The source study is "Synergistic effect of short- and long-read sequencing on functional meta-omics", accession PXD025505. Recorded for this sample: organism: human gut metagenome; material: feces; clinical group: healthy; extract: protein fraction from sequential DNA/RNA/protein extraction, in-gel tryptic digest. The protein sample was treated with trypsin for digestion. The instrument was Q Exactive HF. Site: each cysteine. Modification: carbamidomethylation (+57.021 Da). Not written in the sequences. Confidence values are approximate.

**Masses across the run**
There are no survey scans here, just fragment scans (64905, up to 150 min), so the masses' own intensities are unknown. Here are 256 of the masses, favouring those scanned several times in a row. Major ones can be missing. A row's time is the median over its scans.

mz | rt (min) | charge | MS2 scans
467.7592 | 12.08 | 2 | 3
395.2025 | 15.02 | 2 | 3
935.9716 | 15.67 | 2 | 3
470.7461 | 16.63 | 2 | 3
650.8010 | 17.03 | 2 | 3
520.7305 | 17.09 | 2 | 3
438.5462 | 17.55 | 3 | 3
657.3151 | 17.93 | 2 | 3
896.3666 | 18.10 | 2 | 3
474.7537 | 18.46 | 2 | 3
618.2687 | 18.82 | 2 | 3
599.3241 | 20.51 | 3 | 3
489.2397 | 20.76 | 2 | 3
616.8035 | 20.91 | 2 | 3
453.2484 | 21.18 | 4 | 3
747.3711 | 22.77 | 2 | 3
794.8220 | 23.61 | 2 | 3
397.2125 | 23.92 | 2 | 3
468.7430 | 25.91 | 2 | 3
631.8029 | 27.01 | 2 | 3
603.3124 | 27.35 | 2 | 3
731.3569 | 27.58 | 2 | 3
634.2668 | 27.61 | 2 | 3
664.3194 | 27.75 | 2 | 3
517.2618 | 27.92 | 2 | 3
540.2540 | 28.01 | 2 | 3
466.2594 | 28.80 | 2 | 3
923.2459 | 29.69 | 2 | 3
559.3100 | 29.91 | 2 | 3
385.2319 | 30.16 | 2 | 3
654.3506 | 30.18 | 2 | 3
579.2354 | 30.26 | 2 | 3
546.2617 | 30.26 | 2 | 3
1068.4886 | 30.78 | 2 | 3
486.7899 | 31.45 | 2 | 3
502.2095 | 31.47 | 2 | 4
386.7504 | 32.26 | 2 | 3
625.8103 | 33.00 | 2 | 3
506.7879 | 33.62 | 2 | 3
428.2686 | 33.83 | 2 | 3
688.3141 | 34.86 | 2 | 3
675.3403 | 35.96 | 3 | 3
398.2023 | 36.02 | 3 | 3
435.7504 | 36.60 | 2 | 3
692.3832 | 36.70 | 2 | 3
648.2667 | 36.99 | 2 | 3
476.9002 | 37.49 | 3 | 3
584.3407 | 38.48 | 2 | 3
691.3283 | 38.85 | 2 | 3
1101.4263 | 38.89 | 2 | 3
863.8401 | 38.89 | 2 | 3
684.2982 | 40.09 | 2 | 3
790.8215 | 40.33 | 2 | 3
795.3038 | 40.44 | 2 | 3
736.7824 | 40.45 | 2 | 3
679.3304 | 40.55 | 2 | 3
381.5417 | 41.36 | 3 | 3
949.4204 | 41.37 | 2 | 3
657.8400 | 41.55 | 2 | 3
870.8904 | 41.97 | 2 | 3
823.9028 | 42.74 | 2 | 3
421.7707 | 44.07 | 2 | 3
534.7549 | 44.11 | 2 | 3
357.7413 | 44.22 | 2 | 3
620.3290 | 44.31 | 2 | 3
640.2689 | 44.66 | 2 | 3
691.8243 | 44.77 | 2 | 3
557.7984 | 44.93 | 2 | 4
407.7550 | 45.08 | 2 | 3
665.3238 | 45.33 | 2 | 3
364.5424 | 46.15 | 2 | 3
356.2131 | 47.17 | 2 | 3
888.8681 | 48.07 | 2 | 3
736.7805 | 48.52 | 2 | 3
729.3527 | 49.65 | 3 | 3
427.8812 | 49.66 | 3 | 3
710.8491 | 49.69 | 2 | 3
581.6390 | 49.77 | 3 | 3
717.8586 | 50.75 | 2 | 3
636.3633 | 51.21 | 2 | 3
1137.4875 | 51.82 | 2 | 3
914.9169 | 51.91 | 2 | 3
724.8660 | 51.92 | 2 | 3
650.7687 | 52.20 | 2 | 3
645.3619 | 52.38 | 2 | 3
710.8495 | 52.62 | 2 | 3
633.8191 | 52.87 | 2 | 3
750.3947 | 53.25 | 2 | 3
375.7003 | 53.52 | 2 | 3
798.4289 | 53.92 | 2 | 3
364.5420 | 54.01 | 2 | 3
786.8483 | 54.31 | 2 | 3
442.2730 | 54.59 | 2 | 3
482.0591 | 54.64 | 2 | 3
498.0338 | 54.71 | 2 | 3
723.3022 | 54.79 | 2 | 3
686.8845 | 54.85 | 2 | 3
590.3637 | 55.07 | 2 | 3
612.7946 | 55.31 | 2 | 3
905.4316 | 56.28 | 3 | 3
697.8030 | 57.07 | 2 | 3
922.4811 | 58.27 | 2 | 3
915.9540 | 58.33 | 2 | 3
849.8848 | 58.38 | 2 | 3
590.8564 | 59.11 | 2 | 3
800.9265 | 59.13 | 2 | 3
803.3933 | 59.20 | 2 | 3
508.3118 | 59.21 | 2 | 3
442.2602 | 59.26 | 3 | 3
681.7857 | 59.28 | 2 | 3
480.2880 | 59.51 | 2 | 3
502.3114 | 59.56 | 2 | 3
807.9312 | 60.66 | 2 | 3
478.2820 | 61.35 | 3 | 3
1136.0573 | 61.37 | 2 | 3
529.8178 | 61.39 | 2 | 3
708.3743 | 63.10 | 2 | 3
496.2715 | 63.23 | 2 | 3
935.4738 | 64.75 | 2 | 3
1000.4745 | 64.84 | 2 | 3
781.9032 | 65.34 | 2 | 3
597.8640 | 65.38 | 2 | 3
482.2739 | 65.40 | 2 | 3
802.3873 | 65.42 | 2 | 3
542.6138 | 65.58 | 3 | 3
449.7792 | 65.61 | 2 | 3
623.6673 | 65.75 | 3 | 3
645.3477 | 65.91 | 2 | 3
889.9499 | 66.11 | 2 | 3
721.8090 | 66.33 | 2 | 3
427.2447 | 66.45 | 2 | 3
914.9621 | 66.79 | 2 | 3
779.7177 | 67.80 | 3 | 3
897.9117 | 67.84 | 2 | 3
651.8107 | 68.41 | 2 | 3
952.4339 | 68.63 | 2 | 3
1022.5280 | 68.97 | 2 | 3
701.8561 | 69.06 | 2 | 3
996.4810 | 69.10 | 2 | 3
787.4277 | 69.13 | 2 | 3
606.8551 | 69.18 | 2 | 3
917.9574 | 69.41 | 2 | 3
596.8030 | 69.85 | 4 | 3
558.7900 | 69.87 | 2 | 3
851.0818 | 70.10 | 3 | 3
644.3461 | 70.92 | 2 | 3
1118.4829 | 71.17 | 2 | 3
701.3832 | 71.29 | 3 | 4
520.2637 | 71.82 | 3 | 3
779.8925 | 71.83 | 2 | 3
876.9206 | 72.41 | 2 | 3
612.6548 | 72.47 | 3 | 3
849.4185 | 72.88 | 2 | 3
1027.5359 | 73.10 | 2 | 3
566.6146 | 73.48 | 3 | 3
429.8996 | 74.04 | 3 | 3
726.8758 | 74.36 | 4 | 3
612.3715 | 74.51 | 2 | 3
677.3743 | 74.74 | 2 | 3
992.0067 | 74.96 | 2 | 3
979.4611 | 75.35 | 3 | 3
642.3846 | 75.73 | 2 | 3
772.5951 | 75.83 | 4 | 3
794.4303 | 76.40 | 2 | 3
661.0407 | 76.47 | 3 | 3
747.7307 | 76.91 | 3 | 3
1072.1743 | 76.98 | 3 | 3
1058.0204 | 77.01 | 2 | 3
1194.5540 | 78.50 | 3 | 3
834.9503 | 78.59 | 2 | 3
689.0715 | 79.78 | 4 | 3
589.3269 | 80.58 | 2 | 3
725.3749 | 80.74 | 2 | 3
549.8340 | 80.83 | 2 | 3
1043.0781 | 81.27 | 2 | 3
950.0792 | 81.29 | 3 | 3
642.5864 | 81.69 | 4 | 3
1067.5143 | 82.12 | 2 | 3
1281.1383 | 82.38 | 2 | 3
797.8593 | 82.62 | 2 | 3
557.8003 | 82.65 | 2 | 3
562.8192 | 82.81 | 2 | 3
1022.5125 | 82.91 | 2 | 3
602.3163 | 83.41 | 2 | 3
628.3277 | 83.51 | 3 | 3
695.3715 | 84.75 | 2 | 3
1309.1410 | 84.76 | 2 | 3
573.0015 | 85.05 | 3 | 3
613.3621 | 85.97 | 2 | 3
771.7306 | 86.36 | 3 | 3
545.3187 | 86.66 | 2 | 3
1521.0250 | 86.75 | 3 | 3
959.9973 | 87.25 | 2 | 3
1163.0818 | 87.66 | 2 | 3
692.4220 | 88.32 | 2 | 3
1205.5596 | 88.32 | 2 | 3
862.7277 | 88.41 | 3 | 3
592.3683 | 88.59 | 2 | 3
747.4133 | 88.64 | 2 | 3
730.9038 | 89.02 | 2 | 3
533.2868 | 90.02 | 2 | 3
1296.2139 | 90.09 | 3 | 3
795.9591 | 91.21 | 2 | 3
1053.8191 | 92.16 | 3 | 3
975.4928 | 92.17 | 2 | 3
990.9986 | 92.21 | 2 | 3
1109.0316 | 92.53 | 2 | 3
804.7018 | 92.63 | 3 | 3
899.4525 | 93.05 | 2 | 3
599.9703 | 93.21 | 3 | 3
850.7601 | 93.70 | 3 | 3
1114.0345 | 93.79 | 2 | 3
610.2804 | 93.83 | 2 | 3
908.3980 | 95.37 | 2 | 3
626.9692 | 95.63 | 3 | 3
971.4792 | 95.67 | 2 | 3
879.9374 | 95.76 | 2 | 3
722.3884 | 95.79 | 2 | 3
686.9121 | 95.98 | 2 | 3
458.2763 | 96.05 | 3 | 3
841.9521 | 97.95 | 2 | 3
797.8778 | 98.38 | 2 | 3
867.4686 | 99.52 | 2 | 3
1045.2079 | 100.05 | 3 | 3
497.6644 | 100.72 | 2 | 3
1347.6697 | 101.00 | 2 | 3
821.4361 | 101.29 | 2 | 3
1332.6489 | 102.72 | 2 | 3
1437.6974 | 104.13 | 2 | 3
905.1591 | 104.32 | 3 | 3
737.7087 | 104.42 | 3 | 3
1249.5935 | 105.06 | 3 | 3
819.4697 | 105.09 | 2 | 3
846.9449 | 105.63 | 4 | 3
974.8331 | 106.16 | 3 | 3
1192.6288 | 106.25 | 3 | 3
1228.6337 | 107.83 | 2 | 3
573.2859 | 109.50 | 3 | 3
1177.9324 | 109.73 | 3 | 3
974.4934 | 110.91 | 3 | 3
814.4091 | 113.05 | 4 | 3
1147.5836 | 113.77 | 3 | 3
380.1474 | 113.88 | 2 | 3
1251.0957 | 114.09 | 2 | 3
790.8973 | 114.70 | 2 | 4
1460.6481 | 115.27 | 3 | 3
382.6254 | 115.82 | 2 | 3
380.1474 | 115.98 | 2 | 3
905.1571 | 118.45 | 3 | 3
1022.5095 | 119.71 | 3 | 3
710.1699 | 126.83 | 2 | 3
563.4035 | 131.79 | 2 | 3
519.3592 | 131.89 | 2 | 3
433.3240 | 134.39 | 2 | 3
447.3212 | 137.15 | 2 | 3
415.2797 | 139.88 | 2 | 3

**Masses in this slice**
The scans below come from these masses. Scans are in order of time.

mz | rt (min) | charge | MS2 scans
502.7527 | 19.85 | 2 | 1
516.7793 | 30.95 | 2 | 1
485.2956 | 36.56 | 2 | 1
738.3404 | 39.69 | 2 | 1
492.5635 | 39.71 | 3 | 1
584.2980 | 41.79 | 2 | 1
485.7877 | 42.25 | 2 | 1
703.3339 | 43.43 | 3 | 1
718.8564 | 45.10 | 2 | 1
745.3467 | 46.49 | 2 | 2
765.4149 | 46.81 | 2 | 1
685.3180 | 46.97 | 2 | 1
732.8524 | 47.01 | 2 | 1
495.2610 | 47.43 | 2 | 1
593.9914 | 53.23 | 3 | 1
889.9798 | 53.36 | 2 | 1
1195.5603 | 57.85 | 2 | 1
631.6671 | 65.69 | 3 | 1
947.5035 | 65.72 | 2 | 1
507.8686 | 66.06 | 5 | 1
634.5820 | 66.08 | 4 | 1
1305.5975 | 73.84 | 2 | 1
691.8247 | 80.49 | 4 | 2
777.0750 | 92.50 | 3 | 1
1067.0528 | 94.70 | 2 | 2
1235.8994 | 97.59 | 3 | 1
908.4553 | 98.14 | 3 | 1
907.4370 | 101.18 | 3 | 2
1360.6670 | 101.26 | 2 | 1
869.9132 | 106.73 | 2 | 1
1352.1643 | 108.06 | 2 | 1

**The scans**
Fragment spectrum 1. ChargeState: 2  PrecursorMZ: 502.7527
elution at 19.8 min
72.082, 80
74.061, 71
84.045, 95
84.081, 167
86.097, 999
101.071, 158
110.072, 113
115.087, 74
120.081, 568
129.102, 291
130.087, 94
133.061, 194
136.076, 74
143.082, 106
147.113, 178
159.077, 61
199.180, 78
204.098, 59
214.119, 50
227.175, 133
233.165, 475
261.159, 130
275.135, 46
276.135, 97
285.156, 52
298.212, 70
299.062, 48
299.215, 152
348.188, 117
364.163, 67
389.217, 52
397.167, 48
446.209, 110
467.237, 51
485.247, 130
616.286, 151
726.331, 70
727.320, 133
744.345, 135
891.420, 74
Putative peptide: LFQMHSNK (99%)
Peak assignments: Imm-Q-NH3 = 84.045; Imm-K-NH3 = 84.081; Imm-L/I = 86.097; Imm-Q = 101.071; Imm-H = 110.072; Imm-F = 120.081; y(1)-H2O+ = 129.102; y(1)-NH3+ = 130.087; y(1)+ = 147.113; a(2)+ = 233.165; b(2)+ = 261.159; FQ internal = 276.135; y(3)+ = 348.188; b(6)-NH3++ = 364.163; b(3)+ = 389.217; QMH internal = 397.167; y(7)++ = 446.209; y(4)-H2O+ = 467.237; y(4)+ = 485.247; y(5)+ = 616.286; b(6)-H2O+ = 726.331; b(6)-NH3+ = 727.320; b(6)+ = 744.345; y(7)+ = 891.420

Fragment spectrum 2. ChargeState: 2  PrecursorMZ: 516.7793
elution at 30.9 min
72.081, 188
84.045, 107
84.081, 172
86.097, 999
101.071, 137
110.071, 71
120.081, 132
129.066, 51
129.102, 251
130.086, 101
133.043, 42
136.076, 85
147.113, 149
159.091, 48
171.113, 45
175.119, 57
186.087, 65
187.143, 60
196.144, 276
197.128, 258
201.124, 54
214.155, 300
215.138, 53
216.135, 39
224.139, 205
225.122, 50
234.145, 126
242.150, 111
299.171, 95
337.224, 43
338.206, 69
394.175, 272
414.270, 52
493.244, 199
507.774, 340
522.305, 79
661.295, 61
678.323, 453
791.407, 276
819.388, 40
Putative peptide: QLLGQVCSK (99%)
Peak assignments: Imm-V = 72.081; Imm-Q-NH3 = 84.045; Imm-K-NH3 = 84.081; Imm-L/I = 86.097; a(1)+ = 101.071; y(1)-H2O+ = 129.102; y(1)-NH3+ = 130.086; Imm-C(cam) = 133.043; y(1)+ = 147.113; LG internal = 171.113; GQ internal = 186.087; a(2)+ = 214.155; y(2)-H2O+ = 216.135; b(2)-H2O+ = 224.139; b(2)-NH3+ = 225.122; y(2)+ = 234.145; b(2)+ = 242.150; LGQ internal = 299.171; b(3)-H2O+ = 337.224; b(3)-NH3+ = 338.206; y(3)+ = 394.175; y(4)+ = 493.244; prec-H2O++ = 507.774; b(5)-H2O+ = 522.305; y(6)-NH3+ = 661.295; y(6)+ = 678.323; y(7)+ = 791.407

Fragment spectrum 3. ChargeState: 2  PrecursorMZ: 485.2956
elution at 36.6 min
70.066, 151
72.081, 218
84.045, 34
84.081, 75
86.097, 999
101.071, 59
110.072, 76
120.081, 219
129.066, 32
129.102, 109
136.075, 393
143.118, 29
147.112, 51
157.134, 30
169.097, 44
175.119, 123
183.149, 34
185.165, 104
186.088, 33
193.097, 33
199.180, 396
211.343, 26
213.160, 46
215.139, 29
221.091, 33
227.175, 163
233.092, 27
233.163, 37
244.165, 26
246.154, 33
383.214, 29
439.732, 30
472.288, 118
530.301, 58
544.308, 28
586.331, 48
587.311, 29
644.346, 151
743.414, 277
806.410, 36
Putative peptide: LIVNGNAIR (95%)
Peak assignments: Imm-V = 72.081; Imm-L/I = 86.097; y(1)+ = 175.119; IV-CO internal = 185.165; NA internal = 186.088; a(2)+ = 199.180; IV internal = 213.160; b(2)+ = 227.175; y(5)+ = 530.301; y(6)+ = 644.346; y(7)+ = 743.414

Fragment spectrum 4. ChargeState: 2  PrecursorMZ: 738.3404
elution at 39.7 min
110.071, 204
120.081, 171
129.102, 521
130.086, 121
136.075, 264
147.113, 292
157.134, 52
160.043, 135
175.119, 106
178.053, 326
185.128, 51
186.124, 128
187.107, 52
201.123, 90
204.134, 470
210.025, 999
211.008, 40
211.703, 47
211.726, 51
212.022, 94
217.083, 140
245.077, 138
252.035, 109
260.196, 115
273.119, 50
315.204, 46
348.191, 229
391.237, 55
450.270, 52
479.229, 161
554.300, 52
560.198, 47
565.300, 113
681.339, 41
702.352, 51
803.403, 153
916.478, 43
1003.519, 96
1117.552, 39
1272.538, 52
Putative peptide: DENNSITHDFVGK (99%)
Peak assignments: Imm-H = 110.071; Imm-F = 120.081; y(1)-H2O+ = 129.102; y(1)-NH3+ = 130.086; y(1)+ = 147.113; y(2)-H2O+ = 186.124; y(2)-NH3+ = 187.107; y(2)+ = 204.134; a(2)+ = 217.083; b(2)+ = 245.077; y(4)+ = 450.270; b(5)+ = 560.198; y(5)+ = 565.300; y(6)+ = 702.352; y(7)+ = 803.403; y(8)+ = 916.478; y(9)+ = 1003.519; y(10)+ = 1117.552; b(11)+ = 1272.538

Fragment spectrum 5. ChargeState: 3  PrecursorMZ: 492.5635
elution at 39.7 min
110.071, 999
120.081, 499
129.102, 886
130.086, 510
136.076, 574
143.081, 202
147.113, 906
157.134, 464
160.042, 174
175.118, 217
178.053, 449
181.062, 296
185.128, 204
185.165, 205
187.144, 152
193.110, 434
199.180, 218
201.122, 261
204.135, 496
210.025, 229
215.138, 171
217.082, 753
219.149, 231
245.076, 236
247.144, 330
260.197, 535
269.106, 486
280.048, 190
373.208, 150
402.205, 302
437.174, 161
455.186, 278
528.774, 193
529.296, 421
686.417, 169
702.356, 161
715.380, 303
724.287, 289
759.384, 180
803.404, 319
Same neutral mass as scan 4, in a different charge state and at about the same time. The peaks in common include that scan's b(2)+, y(1)+, y(2)+, y(6)+ and y(7)+.
Putative peptide: DENNSITHDFVGK (90%)
Peak assignments: Imm-H = 110.071; Imm-F = 120.081; y(1)-H2O+ = 129.102; y(1)-NH3+ = 130.086; y(1)+ = 147.113; y(2)+ = 204.135; a(2)+ = 217.082; b(2)+ = 245.076; y(7)++ = 402.205; y(6)+ = 702.356; y(7)+ = 803.404
Likely co-fragmented peptide: HMWPGDIK/2 at m/z 492.24, with y(2)+ = 260.197; b(2)+ = 269.106; b(3)+ = 455.186; y(5)+ = 529.296; y(6)+ = 715.380; b(6)+ = 724.287

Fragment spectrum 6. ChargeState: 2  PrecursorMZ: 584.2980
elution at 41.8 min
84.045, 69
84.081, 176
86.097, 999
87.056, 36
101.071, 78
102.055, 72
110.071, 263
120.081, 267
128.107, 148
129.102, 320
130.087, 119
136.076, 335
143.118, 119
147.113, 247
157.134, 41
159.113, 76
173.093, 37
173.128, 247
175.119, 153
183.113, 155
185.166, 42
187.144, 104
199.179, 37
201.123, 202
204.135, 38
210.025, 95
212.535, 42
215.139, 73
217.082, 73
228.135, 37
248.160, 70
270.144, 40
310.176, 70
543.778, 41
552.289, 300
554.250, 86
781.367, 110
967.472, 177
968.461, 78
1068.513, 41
Putative peptide: VTSVNLDEYK (99%)
Peak assignments: Imm-E-H2O = 84.045; Imm-K-NH3 = 84.081; Imm-L/I = 86.097; Imm-N = 87.056; Imm-E = 102.055; y(1)-H2O+ = 129.102; y(1)-NH3+ = 130.087; Imm-Y = 136.076; y(1)+ = 147.113; a(2)+ = 173.128; b(2)-H2O+ = 183.113; b(2)+ = 201.123; NL internal = 228.135; b(3)-H2O+ = 270.144; y(2)+ = 310.176; y(4)+ = 554.250; y(6)+ = 781.367; y(8)+ = 967.472; y(9)+ = 1068.513

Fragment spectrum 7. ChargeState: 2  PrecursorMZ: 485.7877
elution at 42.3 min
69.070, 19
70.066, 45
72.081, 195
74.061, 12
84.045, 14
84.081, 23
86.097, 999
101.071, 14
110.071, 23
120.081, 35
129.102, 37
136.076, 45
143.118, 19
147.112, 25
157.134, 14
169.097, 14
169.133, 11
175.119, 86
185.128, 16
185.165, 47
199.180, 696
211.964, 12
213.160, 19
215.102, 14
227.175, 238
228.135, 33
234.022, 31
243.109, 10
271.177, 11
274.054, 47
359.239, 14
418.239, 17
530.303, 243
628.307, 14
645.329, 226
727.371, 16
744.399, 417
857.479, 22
Against scan 3, the neutral mass is about 0.98 Da heavier. The peaks in common include that scan's b(2)+, y(1)+ and y(5)+. Shifted by that mass: scan 3's y(6)+ to 645.329, y(7)+ to 744.399.
Putative peptide: LIVN[+0.9840]GNAIR (99%)
Peak assignments: Imm-V = 72.081; Imm-L/I = 86.097; AI-CO internal = 157.134; y(1)+ = 175.119; AI internal = 185.128; IV-CO internal = 185.165; a(2)+ = 199.180; IV internal = 213.160; VN[+0.9840] internal = 215.102; b(2)+ = 227.175; GNA internal = 243.109; y(2)-NH3+ = 271.177; y(3)+ = 359.239; y(5)+ = 530.303; y(6)-NH3+ = 628.307; y(6)+ = 645.329; y(7)-NH3+ = 727.371; y(7)+ = 744.399; y(8)+ = 857.479

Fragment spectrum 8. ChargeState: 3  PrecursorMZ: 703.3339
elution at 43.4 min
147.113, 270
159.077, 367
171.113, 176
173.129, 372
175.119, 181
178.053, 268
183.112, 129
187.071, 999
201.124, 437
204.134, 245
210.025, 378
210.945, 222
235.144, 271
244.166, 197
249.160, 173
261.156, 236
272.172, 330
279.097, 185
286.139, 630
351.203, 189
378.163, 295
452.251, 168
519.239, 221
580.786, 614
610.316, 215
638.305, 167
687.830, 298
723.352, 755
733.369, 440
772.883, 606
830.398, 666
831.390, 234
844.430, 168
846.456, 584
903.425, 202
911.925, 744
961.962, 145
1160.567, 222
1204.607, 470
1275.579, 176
Putative peptide: GEVYDVAVDCRPHSATFGK (99%)
Peak assignments: y(1)+ = 147.113; a(2)+ = 159.077; VA internal = 171.113; b(2)+ = 187.071; y(2)+ = 204.134; YD internal = 279.097; b(3)+ = 286.139; y(3)+ = 351.203; VYD internal = 378.163; y(4)+ = 452.251; y(10)++ = 580.786; y(6)+ = 610.316; y(11)++ = 638.305; y(12)++ = 687.830; y(13)++ = 723.352; y(14)++ = 772.883; y(15)++ = 830.398; y(8)+ = 844.430; y(16)-NH3++ = 903.425; y(16)++ = 911.925; y(10)+ = 1160.567; y(11)+ = 1275.579

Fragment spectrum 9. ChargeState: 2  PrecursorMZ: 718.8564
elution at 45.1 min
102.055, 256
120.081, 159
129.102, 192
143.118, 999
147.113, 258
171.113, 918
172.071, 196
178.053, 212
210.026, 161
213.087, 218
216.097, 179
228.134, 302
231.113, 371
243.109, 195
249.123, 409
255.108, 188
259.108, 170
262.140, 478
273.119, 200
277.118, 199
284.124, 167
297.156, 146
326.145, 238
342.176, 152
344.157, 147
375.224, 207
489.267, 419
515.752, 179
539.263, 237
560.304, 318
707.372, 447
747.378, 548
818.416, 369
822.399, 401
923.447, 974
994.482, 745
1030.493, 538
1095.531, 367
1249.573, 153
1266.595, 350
Putative peptide: VAGNTATDFANIDK (99%)
Peak assignments: Imm-F = 120.081; y(1)-H2O+ = 129.102; a(2)+ = 143.118; y(1)+ = 147.113; b(2)+ = 171.113; GN internal = 172.071; NT internal = 216.097; b(3)+ = 228.134; AGN internal = 243.109; GNT-H2O internal = 255.108; y(2)+ = 262.140; GNT internal = 273.119; b(4)+ = 342.176; AGNT internal = 344.157; y(3)+ = 375.224; y(4)+ = 489.267; y(10)-H2O++ = 539.263; y(5)+ = 560.304; y(6)+ = 707.372; y(7)+ = 822.399; y(8)+ = 923.447; y(9)+ = 994.482; y(10)+ = 1095.531; y(12)-NH3+ = 1249.573; y(12)+ = 1266.595

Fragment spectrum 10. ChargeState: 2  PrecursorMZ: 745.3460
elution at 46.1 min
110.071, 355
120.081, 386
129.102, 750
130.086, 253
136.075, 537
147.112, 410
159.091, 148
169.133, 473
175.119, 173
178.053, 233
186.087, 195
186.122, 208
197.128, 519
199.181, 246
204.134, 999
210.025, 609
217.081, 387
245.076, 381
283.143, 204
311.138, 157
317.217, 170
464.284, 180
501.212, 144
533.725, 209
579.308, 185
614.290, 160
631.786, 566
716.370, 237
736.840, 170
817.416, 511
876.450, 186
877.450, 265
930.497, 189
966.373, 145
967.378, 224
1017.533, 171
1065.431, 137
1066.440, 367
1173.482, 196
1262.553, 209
Putative peptide: unidentified

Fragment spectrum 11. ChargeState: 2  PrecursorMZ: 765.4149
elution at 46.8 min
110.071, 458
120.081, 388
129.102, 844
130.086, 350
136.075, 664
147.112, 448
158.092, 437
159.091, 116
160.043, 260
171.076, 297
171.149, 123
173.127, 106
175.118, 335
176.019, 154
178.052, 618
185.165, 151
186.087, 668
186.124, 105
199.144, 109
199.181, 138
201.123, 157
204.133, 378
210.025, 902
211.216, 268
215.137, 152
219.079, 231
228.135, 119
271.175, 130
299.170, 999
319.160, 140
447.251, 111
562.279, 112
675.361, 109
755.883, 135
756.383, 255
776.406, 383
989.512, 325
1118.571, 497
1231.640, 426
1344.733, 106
Putative peptide: NALIEAIRRCEGK (95%)
Peak assignments: y(1)-H2O+ = 129.102; y(1)-NH3+ = 130.086; y(1)+ = 147.112; a(2)+ = 158.092; b(2)+ = 186.087; y(2)-H2O+ = 186.124; y(2)+ = 204.133; a(3)+ = 271.175; b(3)+ = 299.170; y(9)+ = 1118.571; y(11)+ = 1344.733

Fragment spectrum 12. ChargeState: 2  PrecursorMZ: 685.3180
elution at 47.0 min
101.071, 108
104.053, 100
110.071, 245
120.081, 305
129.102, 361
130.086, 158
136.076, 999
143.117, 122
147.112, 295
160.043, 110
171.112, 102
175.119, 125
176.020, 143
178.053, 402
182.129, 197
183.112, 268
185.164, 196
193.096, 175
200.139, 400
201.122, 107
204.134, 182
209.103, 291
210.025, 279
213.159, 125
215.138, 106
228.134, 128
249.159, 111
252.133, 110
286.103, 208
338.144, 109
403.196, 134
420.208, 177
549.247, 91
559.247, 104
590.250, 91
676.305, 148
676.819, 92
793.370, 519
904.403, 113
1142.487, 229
Putative peptide: QVGYEPFETDGK (99%)
Peak assignments: a(1)+ = 101.071; Imm-F = 120.081; y(1)-H2O+ = 129.102; y(1)-NH3+ = 130.086; Imm-Y = 136.076; y(1)+ = 147.112; a(2)+ = 200.139; y(2)+ = 204.134; b(2)+ = 228.134; y(4)+ = 420.208; y(5)+ = 549.247; b(5)-H2O+ = 559.247; prec-H2O++ = 676.305; y(7)+ = 793.370; y(8)-H2O+ = 904.403; y(10)+ = 1142.487

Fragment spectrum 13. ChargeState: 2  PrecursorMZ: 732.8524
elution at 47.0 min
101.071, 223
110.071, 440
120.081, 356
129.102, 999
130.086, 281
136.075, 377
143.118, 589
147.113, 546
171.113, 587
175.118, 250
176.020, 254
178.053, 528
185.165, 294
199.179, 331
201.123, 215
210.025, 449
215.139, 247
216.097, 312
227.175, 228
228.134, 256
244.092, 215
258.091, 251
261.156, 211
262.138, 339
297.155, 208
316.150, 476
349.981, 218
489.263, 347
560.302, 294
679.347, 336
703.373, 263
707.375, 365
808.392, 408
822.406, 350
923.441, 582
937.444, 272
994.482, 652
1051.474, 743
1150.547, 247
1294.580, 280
Compared with scan 9, the neutral mass is about 27.99 Da heavier. Recurring here: that scan's y(1)+, y(2)+, y(4)+, y(5)+, y(6)+, y(7)+, y(8)+ and y(9)+. Moved by the same mass: that scan's y(12)+ to 1294.580.
Putative peptide: VAGNT[+27.9949]ATDFANIDK (90%)
Peak assignments: Imm-F = 120.081; y(1)-H2O+ = 129.102; y(1)-NH3+ = 130.086; a(2)+ = 143.118; y(1)+ = 147.113; b(2)+ = 171.113; b(3)+ = 228.134; y(2)+ = 262.138; y(4)+ = 489.263; y(5)+ = 560.302; y(6)+ = 707.375; y(7)+ = 822.406; y(8)+ = 923.441; y(9)+ = 994.482; y(12)+ = 1294.580

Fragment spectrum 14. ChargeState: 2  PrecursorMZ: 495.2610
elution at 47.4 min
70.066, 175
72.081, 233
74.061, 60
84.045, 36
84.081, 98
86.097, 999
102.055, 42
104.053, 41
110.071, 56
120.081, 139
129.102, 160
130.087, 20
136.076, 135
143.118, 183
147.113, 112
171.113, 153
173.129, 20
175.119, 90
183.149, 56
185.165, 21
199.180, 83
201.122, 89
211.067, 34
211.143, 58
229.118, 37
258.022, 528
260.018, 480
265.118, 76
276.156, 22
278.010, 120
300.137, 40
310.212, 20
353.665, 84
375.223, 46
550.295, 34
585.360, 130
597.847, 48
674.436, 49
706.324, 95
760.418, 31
Putative peptide: AVLPAMMEK (99%)
Peak assignments: Imm-P = 70.066; Imm-V = 72.081; Imm-E-H2O = 84.045; Imm-K-NH3 = 84.081; Imm-L/I = 86.097; Imm-E = 102.055; Imm-M = 104.053; y(1)-H2O+ = 129.102; y(1)-NH3+ = 130.087; a(2)+ = 143.118; y(1)+ = 147.113; b(2)+ = 171.113; LP-CO internal = 183.149; LP internal = 211.143; y(2)+ = 276.156; PAM internal = 300.137; VLP internal = 310.212; y(6)++ = 353.665; y(6)+ = 706.324

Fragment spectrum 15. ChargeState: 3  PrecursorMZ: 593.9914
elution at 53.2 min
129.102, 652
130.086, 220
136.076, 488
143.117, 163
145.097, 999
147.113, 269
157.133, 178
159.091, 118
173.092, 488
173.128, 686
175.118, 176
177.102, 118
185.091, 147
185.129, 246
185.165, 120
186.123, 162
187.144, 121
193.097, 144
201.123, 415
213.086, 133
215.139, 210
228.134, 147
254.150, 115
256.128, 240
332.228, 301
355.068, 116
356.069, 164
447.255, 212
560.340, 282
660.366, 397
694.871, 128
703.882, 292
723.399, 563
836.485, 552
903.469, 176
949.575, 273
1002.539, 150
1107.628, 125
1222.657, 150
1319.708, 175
Putative peptide: TATVSPDGTILYIDGKK as its M+1 isotope (99%)
Peak assignments: y(1)-H2O+ = 129.102; y(1)-NH3+ = 130.086; Imm-Y = 136.076; a(2)+ = 145.097; y(1)+ = 147.113; b(2)+ = 173.092; TV-CO internal = 173.128; SP internal = 185.091; GK internal = 186.123; TI-CO internal = 187.144; TV internal = 201.123; PD internal = 213.086; TI internal = 215.139; b(3)-H2O+ = 256.128; y(3)+ = 332.228; y(4)+ = 447.255; y(5)+ = 560.340; y(12)++ = 660.366; y(13)-H2O++ = 694.871; y(13)++ = 703.882; y(6)+ = 723.399; y(7)+ = 836.485; y(8)+ = 949.575; y(10)+ = 1107.628; y(11)+ = 1222.657; y(12)+ = 1319.708

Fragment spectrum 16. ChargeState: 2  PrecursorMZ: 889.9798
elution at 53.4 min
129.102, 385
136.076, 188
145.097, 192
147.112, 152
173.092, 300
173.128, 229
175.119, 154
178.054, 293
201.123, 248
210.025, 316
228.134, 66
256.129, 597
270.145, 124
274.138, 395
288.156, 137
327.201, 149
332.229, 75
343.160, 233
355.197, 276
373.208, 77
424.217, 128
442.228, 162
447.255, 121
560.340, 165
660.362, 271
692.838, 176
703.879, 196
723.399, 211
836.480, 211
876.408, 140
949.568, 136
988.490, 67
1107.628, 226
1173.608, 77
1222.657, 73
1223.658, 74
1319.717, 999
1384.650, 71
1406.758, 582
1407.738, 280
Putative peptide: TATVSPDGTILYIDGKK (99%)
Peak assignments: y(1)-H2O+ = 129.102; Imm-Y = 136.076; a(2)+ = 145.097; y(1)+ = 147.112; b(2)+ = 173.092; TV-CO internal = 173.128; TV internal = 201.123; b(3)-H2O+ = 256.129; TVS-H2O internal = 270.145; b(3)+ = 274.138; TVS internal = 288.156; y(3)+ = 332.229; b(4)-H2O+ = 355.197; b(4)+ = 373.208; b(5)-H2O+ = 442.228; y(4)+ = 447.255; y(5)+ = 560.340; y(12)++ = 660.362; y(13)++ = 703.879; y(6)+ = 723.399; y(7)+ = 836.480; y(8)+ = 949.568; y(10)+ = 1107.628; y(11)+ = 1222.657; y(11)+ 13C = 1223.658; y(12)+ = 1319.717; y(13)+ = 1406.758

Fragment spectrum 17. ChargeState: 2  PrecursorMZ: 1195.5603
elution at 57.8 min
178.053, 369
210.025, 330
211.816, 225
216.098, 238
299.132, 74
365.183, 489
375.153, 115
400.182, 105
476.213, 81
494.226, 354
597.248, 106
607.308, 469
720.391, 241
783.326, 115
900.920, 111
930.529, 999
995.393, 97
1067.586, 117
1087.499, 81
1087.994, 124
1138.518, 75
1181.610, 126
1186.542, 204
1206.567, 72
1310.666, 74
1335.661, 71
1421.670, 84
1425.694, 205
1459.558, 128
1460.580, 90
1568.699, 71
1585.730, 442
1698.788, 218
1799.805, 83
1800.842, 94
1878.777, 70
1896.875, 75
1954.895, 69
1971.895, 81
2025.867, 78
Putative peptide: NTTTGDTLCDENHPIILESMK as its M+1 isotope (99%)
Peak assignments: b(2)+ = 216.098; b(3)-H2O+ = 299.132; y(3)+ = 365.183; b(4)-H2O+ = 400.182; y(4)-H2O+ = 476.213; y(4)+ = 494.226; y(5)+ = 607.308; y(6)+ = 720.391; y(8)+ = 930.529; y(9)+ = 1067.586; y(19)++ = 1087.499; y(19)++ 13C = 1087.994; y(10)+ = 1181.610; prec-NH3++ = 1186.542; y(11)+ = 1310.666; y(12)+ = 1425.694; b(13)+ = 1459.558; y(13)-NH3+ = 1568.699; y(13)+ = 1585.730; y(14)+ = 1698.788; y(16)-H2O+ = 1896.875; y(17)-NH3+ = 1954.895; y(17)+ = 1971.895

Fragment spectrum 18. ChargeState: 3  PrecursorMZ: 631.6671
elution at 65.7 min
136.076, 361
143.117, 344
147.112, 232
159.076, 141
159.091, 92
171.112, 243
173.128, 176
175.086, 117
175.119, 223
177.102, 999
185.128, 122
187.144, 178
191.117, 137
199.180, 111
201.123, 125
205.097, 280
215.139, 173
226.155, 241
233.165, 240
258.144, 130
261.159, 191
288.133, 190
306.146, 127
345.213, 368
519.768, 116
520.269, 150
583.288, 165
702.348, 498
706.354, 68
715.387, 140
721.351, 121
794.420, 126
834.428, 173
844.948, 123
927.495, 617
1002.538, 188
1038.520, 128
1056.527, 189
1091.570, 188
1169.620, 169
Putative peptide: GFTGTFLIEPKPMEPTK (99%)
Peak assignments: y(1)+ = 147.112; TG internal = 159.076; a(2)+ = 177.102; b(2)+ = 205.097; PK internal = 226.155; FL-CO internal = 233.165; FL internal = 261.159; b(3)-H2O+ = 288.133; b(3)+ = 306.146; y(3)+ = 345.213; y(9)-H2O++ = 519.768; y(9)-H2O++ 13C = 520.269; PKPME internal = 583.288; y(6)+ = 702.348; b(7)-H2O+ = 706.354; y(12)++ = 715.387; y(14)++ = 794.420; y(15)++ = 844.948; y(8)+ = 927.495; y(9)-H2O+ = 1038.520; y(10)+ = 1169.620

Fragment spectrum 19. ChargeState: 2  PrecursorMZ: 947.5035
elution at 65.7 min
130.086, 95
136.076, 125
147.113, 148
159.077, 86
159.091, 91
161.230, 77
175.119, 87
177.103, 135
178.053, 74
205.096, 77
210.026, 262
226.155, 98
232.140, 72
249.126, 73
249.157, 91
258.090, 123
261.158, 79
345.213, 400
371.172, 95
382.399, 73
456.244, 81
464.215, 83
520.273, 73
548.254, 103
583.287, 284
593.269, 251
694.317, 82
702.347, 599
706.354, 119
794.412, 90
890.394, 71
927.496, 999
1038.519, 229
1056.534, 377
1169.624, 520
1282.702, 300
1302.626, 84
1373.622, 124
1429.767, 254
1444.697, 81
Putative peptide: GFTGTFLIEPKPMEPTK as its M+1 isotope (99%)
Peak assignments: y(1)-NH3+ = 130.086; y(1)+ = 147.113; TG internal = 159.077; a(2)+ = 177.103; b(2)+ = 205.096; PK internal = 226.155; FL internal = 261.158; y(3)+ = 345.213; y(4)-H2O+ = 456.244; b(5)+ = 464.215; PKPME internal = 583.287; b(6)-H2O+ = 593.269; y(6)+ = 702.347; b(7)-H2O+ = 706.354; y(14)++ = 794.412; y(8)+ = 927.496; y(9)-H2O+ = 1038.519; y(9)+ = 1056.534; y(10)+ = 1169.624; y(11)+ = 1282.702; y(12)+ = 1429.767

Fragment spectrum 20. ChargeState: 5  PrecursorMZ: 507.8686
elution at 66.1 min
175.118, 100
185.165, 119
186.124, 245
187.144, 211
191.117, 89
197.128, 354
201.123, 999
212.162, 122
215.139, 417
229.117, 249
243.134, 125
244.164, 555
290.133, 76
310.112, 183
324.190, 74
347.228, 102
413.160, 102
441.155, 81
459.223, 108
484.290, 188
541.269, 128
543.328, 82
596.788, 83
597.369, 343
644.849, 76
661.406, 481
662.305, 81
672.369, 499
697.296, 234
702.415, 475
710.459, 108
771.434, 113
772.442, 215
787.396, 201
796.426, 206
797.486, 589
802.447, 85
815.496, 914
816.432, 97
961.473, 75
Putative peptide: MGDHPQAKPVFDLDSVSLLHTVK as its M+1 isotope (90%)
Peak assignments: y(3)+ = 347.228; a(4)+ = 413.160; b(4)+ = 441.155; y(4)+ = 484.290; y(5)+ = 597.369; b(12)++ = 662.305; y(6)+ = 710.459; y(7)+ = 797.486

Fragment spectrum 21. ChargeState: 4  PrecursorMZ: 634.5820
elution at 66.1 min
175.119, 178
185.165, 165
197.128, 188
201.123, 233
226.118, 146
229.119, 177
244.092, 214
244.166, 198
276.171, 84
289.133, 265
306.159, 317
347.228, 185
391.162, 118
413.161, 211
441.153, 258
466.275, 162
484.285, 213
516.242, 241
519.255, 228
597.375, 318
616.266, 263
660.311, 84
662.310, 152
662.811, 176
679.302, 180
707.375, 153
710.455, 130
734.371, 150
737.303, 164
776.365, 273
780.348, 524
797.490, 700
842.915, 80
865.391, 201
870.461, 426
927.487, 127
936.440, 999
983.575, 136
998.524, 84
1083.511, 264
Putative peptide: MGDHPQAKPVFDLDSVSLLHTVK as its M+1 isotope (90%)
Peak assignments: b(8)+++ = 289.133; y(3)+ = 347.228; a(4)+ = 413.161; b(4)+ = 441.153; y(4)-H2O+ = 466.275; y(4)+ = 484.285; y(5)+ = 597.375; b(12)++ = 662.310; b(12)++ 13C = 662.811; y(6)+ = 710.455; b(7)+ = 737.303; b(14)++ = 776.365; y(7)+ = 797.490; b(8)+ = 865.391; y(9)+ = 983.575

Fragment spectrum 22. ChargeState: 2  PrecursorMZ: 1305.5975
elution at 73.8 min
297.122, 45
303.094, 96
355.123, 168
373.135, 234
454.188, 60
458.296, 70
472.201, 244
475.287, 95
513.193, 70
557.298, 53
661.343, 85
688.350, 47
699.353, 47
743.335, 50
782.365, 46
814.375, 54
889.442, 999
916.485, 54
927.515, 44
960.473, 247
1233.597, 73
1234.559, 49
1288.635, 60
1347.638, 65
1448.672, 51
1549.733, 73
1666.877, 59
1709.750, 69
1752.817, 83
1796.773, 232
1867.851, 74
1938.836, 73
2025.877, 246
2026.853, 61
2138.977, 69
Putative peptide: EDQVISAASCTTNCLAPMADTLNK (99%)
Peak assignments: b(3)-H2O+ = 355.123; b(3)+ = 373.135; b(4)-H2O+ = 454.188; b(4)+ = 472.201; y(4)+ = 475.287; y(6)+ = 661.343; b(8)+ = 814.375; y(8)+ = 889.442; y(9)+ = 960.473; y(11)+ = 1233.597; y(12)+ = 1347.638; y(13)+ = 1448.672; y(14)+ = 1549.733; y(15)+ = 1709.750; y(16)+ = 1796.773; y(17)+ = 1867.851; y(18)+ = 1938.836; y(19)+ = 2025.877; y(20)+ = 2138.977

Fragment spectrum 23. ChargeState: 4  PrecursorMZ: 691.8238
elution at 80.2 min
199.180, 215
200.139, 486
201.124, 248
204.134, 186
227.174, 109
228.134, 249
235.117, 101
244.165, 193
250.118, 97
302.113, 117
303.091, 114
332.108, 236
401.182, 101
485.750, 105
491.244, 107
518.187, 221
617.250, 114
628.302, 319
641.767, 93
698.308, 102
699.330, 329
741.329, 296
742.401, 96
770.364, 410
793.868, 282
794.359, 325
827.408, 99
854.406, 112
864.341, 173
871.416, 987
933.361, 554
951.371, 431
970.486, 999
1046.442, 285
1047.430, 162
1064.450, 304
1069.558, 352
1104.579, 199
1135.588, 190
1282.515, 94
Putative peptide: TGFHFCGGSLISEDWVVTAAHCGVR as its M+1 isotope (90%)
Peak assignments: LI-CO internal = 199.180; SL internal = 201.124; LI internal = 227.174; DW internal = 302.113; SED internal = 332.108; DWV internal = 401.182; y(9)++ = 485.750; y(4)+ = 491.244; SEDW internal = 518.187; y(5)+ = 628.302; y(6)+ = 699.330; y(7)+ = 770.364; y(14)++ = 793.868; y(8)-NH3+ = 854.406; b(8)+ = 864.341; y(8)+ = 871.416; b(9)-H2O+ = 933.361; b(9)+ = 951.371; y(9)+ = 970.486; b(10)-H2O+ = 1046.442; b(10)+ = 1064.450; y(10)+ = 1069.558

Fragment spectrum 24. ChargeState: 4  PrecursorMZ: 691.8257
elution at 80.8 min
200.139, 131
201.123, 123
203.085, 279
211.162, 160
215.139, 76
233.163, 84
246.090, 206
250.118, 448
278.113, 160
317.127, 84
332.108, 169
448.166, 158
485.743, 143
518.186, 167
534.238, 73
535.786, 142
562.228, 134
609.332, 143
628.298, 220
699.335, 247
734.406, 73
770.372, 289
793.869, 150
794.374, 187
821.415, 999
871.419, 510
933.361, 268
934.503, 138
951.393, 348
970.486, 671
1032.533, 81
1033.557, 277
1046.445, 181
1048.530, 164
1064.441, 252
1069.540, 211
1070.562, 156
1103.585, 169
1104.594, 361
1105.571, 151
Putative peptide: TGFHFCGGSLISEDWVVTAAHCGVR as its M+1 isotope (90%)
Peak assignments: CGV internal = 317.127; SED internal = 332.108; y(9)++ = 485.743; SEDW internal = 518.186; y(5)+ = 628.298; y(6)+ = 699.335; y(7)+ = 770.372; y(14)++ = 793.869; y(14)++ 13C = 794.374; y(8)+ = 871.419; b(9)-H2O+ = 933.361; y(9)+ = 970.486; b(10)-H2O+ = 1046.445; y(10)+ = 1069.540

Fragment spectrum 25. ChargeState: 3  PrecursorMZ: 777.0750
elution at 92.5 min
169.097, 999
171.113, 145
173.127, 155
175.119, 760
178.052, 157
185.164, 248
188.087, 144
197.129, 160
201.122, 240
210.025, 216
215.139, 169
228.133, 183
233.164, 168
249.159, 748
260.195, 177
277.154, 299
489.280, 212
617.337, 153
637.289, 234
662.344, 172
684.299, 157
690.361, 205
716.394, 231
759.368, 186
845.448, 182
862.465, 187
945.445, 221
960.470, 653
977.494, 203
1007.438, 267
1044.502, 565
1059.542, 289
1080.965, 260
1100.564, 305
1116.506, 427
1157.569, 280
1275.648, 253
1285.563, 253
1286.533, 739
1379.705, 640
Putative peptide: ALCDEKDLVLIVDEVQTGVGR (99%)
Peak assignments: y(1)+ = 175.119; y(5)+ = 489.280; y(6)+ = 617.337; y(7)+ = 716.394; y(8)+ = 845.448; b(8)+ = 945.445; y(9)+ = 960.470; b(9)+ = 1044.502; y(10)+ = 1059.542; b(10)+ = 1157.569

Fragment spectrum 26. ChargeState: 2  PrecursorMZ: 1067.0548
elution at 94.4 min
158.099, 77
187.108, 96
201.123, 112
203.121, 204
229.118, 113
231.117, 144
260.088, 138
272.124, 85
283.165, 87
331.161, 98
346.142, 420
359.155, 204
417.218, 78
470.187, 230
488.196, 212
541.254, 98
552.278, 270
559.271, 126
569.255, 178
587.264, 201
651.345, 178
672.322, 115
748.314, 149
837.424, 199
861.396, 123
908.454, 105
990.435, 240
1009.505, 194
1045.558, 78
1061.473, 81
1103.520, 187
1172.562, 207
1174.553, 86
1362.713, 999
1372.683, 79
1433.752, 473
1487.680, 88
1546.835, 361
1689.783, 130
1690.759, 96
Putative peptide: EVSDGVIAPGYTEEALEILK (90%)
Peak assignments: VS internal = 187.108; a(2)+ = 201.123; b(2)+ = 229.118; SDG internal = 260.088; DGV internal = 272.124; VSDG internal = 359.155; b(5)-H2O+ = 470.187; b(5)+ = 488.196; a(6)+ = 559.271; b(6)-H2O+ = 569.255; b(6)+ = 587.264; y(12)+ = 1362.713; y(13)+ = 1433.752; y(14)+ = 1546.835
Likely co-fragmented peptide: MVDVSDDSLYTAWVGSNFK/2 at m/z 1067.50, with b(2)+ = 231.117; b(3)+ = 346.142; y(5)+ = 552.278; y(6)+ = 651.345; y(7)+ = 837.424; y(9)+ = 1009.505; y(12)+ = 1372.683; y(15)+ = 1689.783

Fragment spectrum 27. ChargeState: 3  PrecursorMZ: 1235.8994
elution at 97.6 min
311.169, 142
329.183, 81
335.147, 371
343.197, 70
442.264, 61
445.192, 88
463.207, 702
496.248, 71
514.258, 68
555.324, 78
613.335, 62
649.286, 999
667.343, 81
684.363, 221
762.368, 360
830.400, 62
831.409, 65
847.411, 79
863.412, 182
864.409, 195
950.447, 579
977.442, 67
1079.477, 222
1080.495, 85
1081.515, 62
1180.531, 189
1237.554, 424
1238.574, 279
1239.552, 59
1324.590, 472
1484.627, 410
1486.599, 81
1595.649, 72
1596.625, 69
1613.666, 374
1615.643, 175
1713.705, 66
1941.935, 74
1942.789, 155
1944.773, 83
Putative peptide: AVSALGNAYFGSGSGPITLDDVECSGTESTLWQCR (99%)
Peak assignments: b(4)-H2O+ = 311.169; b(4)+ = 329.183; y(2)+ = 335.147; b(5)+ = 442.264; y(3)-H2O+ = 445.192; y(3)+ = 463.207; b(7)+ = 613.335; y(4)+ = 649.286; b(8)-NH3+ = 667.343; b(8)+ = 684.363; y(5)+ = 762.368; b(9)-NH3+ = 830.400; b(9)-NH3+ 13C = 831.409; y(6)+ = 863.412; y(6)+ 13C = 864.409; y(7)+ = 950.447; y(8)+ = 1079.477; y(9)+ = 1180.531; y(10)+ = 1237.554; y(11)+ = 1324.590; y(12)+ = 1484.627; y(13)-H2O+ = 1595.649; y(13)-NH3+ = 1596.625; y(13)+ = 1613.666; y(16)+ = 1942.789

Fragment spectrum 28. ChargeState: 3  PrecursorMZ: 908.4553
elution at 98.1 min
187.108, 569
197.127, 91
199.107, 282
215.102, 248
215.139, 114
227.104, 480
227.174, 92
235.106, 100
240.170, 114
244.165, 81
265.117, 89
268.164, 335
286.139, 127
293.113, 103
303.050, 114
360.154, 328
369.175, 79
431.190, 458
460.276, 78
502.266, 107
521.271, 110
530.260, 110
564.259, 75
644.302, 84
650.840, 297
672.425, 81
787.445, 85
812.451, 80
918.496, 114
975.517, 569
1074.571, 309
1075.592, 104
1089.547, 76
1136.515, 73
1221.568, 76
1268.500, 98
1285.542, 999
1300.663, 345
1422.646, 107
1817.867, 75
Putative peptide: DVATYDLKPEMSAPEVGMDLVEAIK as its M+2 isotope (90%)
Peak assignments: a(2)+ = 187.108; b(2)+ = 215.102; b(3)+ = 286.139; b(4)-H2O+ = 369.175; y(4)+ = 460.276; b(9)++ = 502.266; y(12)++ = 650.840; y(6)+ = 672.425; y(7)+ = 787.445; y(8)+ = 918.496; y(9)+ = 975.517; y(10)+ = 1074.571; y(12)+ = 1300.663

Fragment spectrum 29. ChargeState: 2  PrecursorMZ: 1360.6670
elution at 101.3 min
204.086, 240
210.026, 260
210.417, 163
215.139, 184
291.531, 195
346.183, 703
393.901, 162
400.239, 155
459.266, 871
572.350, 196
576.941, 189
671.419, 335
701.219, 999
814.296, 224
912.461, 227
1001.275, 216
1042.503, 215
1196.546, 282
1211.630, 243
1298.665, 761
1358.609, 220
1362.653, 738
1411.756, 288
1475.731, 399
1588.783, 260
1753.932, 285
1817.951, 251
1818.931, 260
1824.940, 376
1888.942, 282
Putative peptide: QEGCQDIATQLISNM[+15.9949]DIDVILGGGR as its M+1 isotope (85%)
Peak assignments: y(4)+ = 346.183; y(5)+ = 459.266; y(6)+ = 572.350; y(7)+ = 671.419; b(6)-NH3+ = 701.219; b(7)-NH3+ = 814.296; y(12)-CH4SO+ = 1211.630; y(13)-CH4SO+ = 1298.665; y(13)+ = 1362.653; y(14)-CH4SO+ = 1411.756; y(14)+ = 1475.731; y(17)-CH4SO+ = 1753.932; y(17)+ = 1817.951; y(18)+ = 1888.942

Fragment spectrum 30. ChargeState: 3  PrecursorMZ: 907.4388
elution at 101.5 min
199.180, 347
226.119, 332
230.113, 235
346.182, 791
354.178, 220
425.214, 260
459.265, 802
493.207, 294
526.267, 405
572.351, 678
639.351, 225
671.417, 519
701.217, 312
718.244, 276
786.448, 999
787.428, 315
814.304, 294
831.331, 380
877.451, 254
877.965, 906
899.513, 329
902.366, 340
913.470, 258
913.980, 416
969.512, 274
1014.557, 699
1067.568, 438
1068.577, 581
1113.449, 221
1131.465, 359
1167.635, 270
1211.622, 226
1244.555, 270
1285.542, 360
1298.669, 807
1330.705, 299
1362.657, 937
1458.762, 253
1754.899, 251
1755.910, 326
Putative peptide: QEGCQDIATQLISNM[+15.9949]DIDVILGGGR as its M+1 isotope (99%)
Peak assignments: a(2)+ = 230.113; y(4)+ = 346.182; y(5)+ = 459.265; y(6)+ = 572.351; y(7)+ = 671.417; b(6)-NH3+ = 701.217; b(6)+ = 718.244; y(8)+ = 786.448; b(7)-NH3+ = 814.304; b(7)+ = 831.331; b(8)+ = 902.366; y(10)+ = 1014.557; b(10)-H2O+ = 1113.449; b(10)+ = 1131.465; b(11)+ = 1244.555; y(13)-CH4SO+ = 1298.669; y(13)+ = 1362.657

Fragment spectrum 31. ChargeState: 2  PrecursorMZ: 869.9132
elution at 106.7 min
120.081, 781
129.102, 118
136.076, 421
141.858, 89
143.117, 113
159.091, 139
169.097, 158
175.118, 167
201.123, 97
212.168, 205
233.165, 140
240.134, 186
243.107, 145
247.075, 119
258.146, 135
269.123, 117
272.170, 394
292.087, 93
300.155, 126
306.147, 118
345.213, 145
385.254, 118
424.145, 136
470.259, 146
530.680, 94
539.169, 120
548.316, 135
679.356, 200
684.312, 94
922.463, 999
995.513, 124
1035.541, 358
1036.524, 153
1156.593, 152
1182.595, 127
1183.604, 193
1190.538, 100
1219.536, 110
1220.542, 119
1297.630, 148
Putative peptide: N[+0.9840]GPGNDFLGWMYLPR as its M+1 isotope (50%); else NGPGN[+0.9840]DFLGWMYLPR as its M+1 isotope (40%)
Peak assignments, assuming the first: Imm-F = 120.081; Imm-Y = 136.076; Imm-W = 159.091; y(1)+ = 175.118; PGN internal = 269.123; y(2)+ = 272.170; y(3)+ = 385.254; b(5)-NH3+ = 424.145; b(6)-NH3+ = 539.169; y(4)+ = 548.316; y(5)+ = 679.356; y(7)+ = 922.463; y(8)+ = 1035.541; y(9)+ = 1182.595; y(9)+ 13C = 1183.604; y(10)+ = 1297.630

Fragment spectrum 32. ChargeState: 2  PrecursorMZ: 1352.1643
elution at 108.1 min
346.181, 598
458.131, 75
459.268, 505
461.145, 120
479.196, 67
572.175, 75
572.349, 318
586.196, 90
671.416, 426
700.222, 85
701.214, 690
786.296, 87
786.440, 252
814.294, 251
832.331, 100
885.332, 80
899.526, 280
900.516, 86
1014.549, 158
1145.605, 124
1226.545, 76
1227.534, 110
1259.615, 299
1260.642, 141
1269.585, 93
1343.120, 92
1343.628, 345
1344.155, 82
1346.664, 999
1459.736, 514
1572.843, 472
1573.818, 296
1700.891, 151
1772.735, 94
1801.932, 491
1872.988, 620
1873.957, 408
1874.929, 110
Putative peptide: QEGCQDIATQLISNMDIDVILGGGR (99%)
Peak assignments: y(4)+ = 346.181; b(4)-NH3+ = 458.131; y(5)+ = 459.268; GCQD internal = 461.145; y(6)+ = 572.349; b(5)-NH3+ = 586.196; y(7)+ = 671.416; b(6)-H2O+ = 700.222; b(6)-NH3+ = 701.214; y(8)+ = 786.440; b(7)-NH3+ = 814.294; b(8)-NH3+ = 885.332; y(9)+ = 899.526; y(10)+ = 1014.549; y(11)+ = 1145.605; b(11)-H2O+ = 1226.545; b(11)-NH3+ = 1227.534; y(12)+ = 1259.615; prec-H2O++ = 1343.120; prec-NH3++ = 1343.628; y(13)+ = 1346.664; y(14)+ = 1459.736; y(15)+ = 1572.843; y(16)+ = 1700.891; y(17)+ = 1801.932; y(18)+ = 1872.988

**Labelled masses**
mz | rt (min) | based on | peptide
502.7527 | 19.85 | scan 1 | LFQMHSNK
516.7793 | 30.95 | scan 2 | QLLGQVCSK
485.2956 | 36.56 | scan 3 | LIVNGNAIR
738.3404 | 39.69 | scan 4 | DENNSITHDFVGK
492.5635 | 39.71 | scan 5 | DENNSITHDFVGK
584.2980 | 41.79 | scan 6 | VTSVNLDEYK
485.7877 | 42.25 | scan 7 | LIVN[+0.9840]GNAIR
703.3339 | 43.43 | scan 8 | GEVYDVAVDCRPHSATFGK
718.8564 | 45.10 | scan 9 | VAGNTATDFANIDK
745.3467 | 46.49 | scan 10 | unknown
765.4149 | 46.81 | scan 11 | NALIEAIRRCEGK
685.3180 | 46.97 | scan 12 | QVGYEPFETDGK
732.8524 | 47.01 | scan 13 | VAGNT[+27.9949]ATDFANIDK
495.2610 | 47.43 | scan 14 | AVLPAMMEK
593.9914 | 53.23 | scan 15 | TATVSPDGTILYIDGKK as its M+1 isotope
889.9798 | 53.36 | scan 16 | TATVSPDGTILYIDGKK
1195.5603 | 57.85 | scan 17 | NTTTGDTLCDENHPIILESMK as its M+1 isotope
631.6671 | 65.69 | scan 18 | GFTGTFLIEPKPMEPTK
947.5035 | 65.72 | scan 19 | GFTGTFLIEPKPMEPTK as its M+1 isotope
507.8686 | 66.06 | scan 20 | MGDHPQAKPVFDLDSVSLLHTVK as its M+1 isotope
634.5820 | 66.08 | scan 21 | MGDHPQAKPVFDLDSVSLLHTVK as its M+1 isotope
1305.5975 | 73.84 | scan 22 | EDQVISAASCTTNCLAPMADTLNK
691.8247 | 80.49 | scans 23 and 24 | TGFHFCGGSLISEDWVVTAAHCGVR as its M+1 isotope
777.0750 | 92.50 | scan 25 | ALCDEKDLVLIVDEVQTGVGR
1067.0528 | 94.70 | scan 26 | EVSDGVIAPGYTEEALEILK
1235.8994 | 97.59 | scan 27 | AVSALGNAYFGSGSGPITLDDVECSGTESTLWQCR
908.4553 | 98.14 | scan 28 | DVATYDLKPEMSAPEVGMDLVEAIK as its M+2 isotope
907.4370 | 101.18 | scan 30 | QEGCQDIATQLISNM[+15.9949]DIDVILGGGR as its M+1 isotope
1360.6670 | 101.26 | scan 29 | QEGCQDIATQLISNM[+15.9949]DIDVILGGGR as its M+1 isotope
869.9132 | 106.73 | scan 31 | N[+0.9840]GPGNDFLGWMYLPR as its M+1 isotope (uncertain)
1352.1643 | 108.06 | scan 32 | QEGCQDIATQLISNMDIDVILGGGR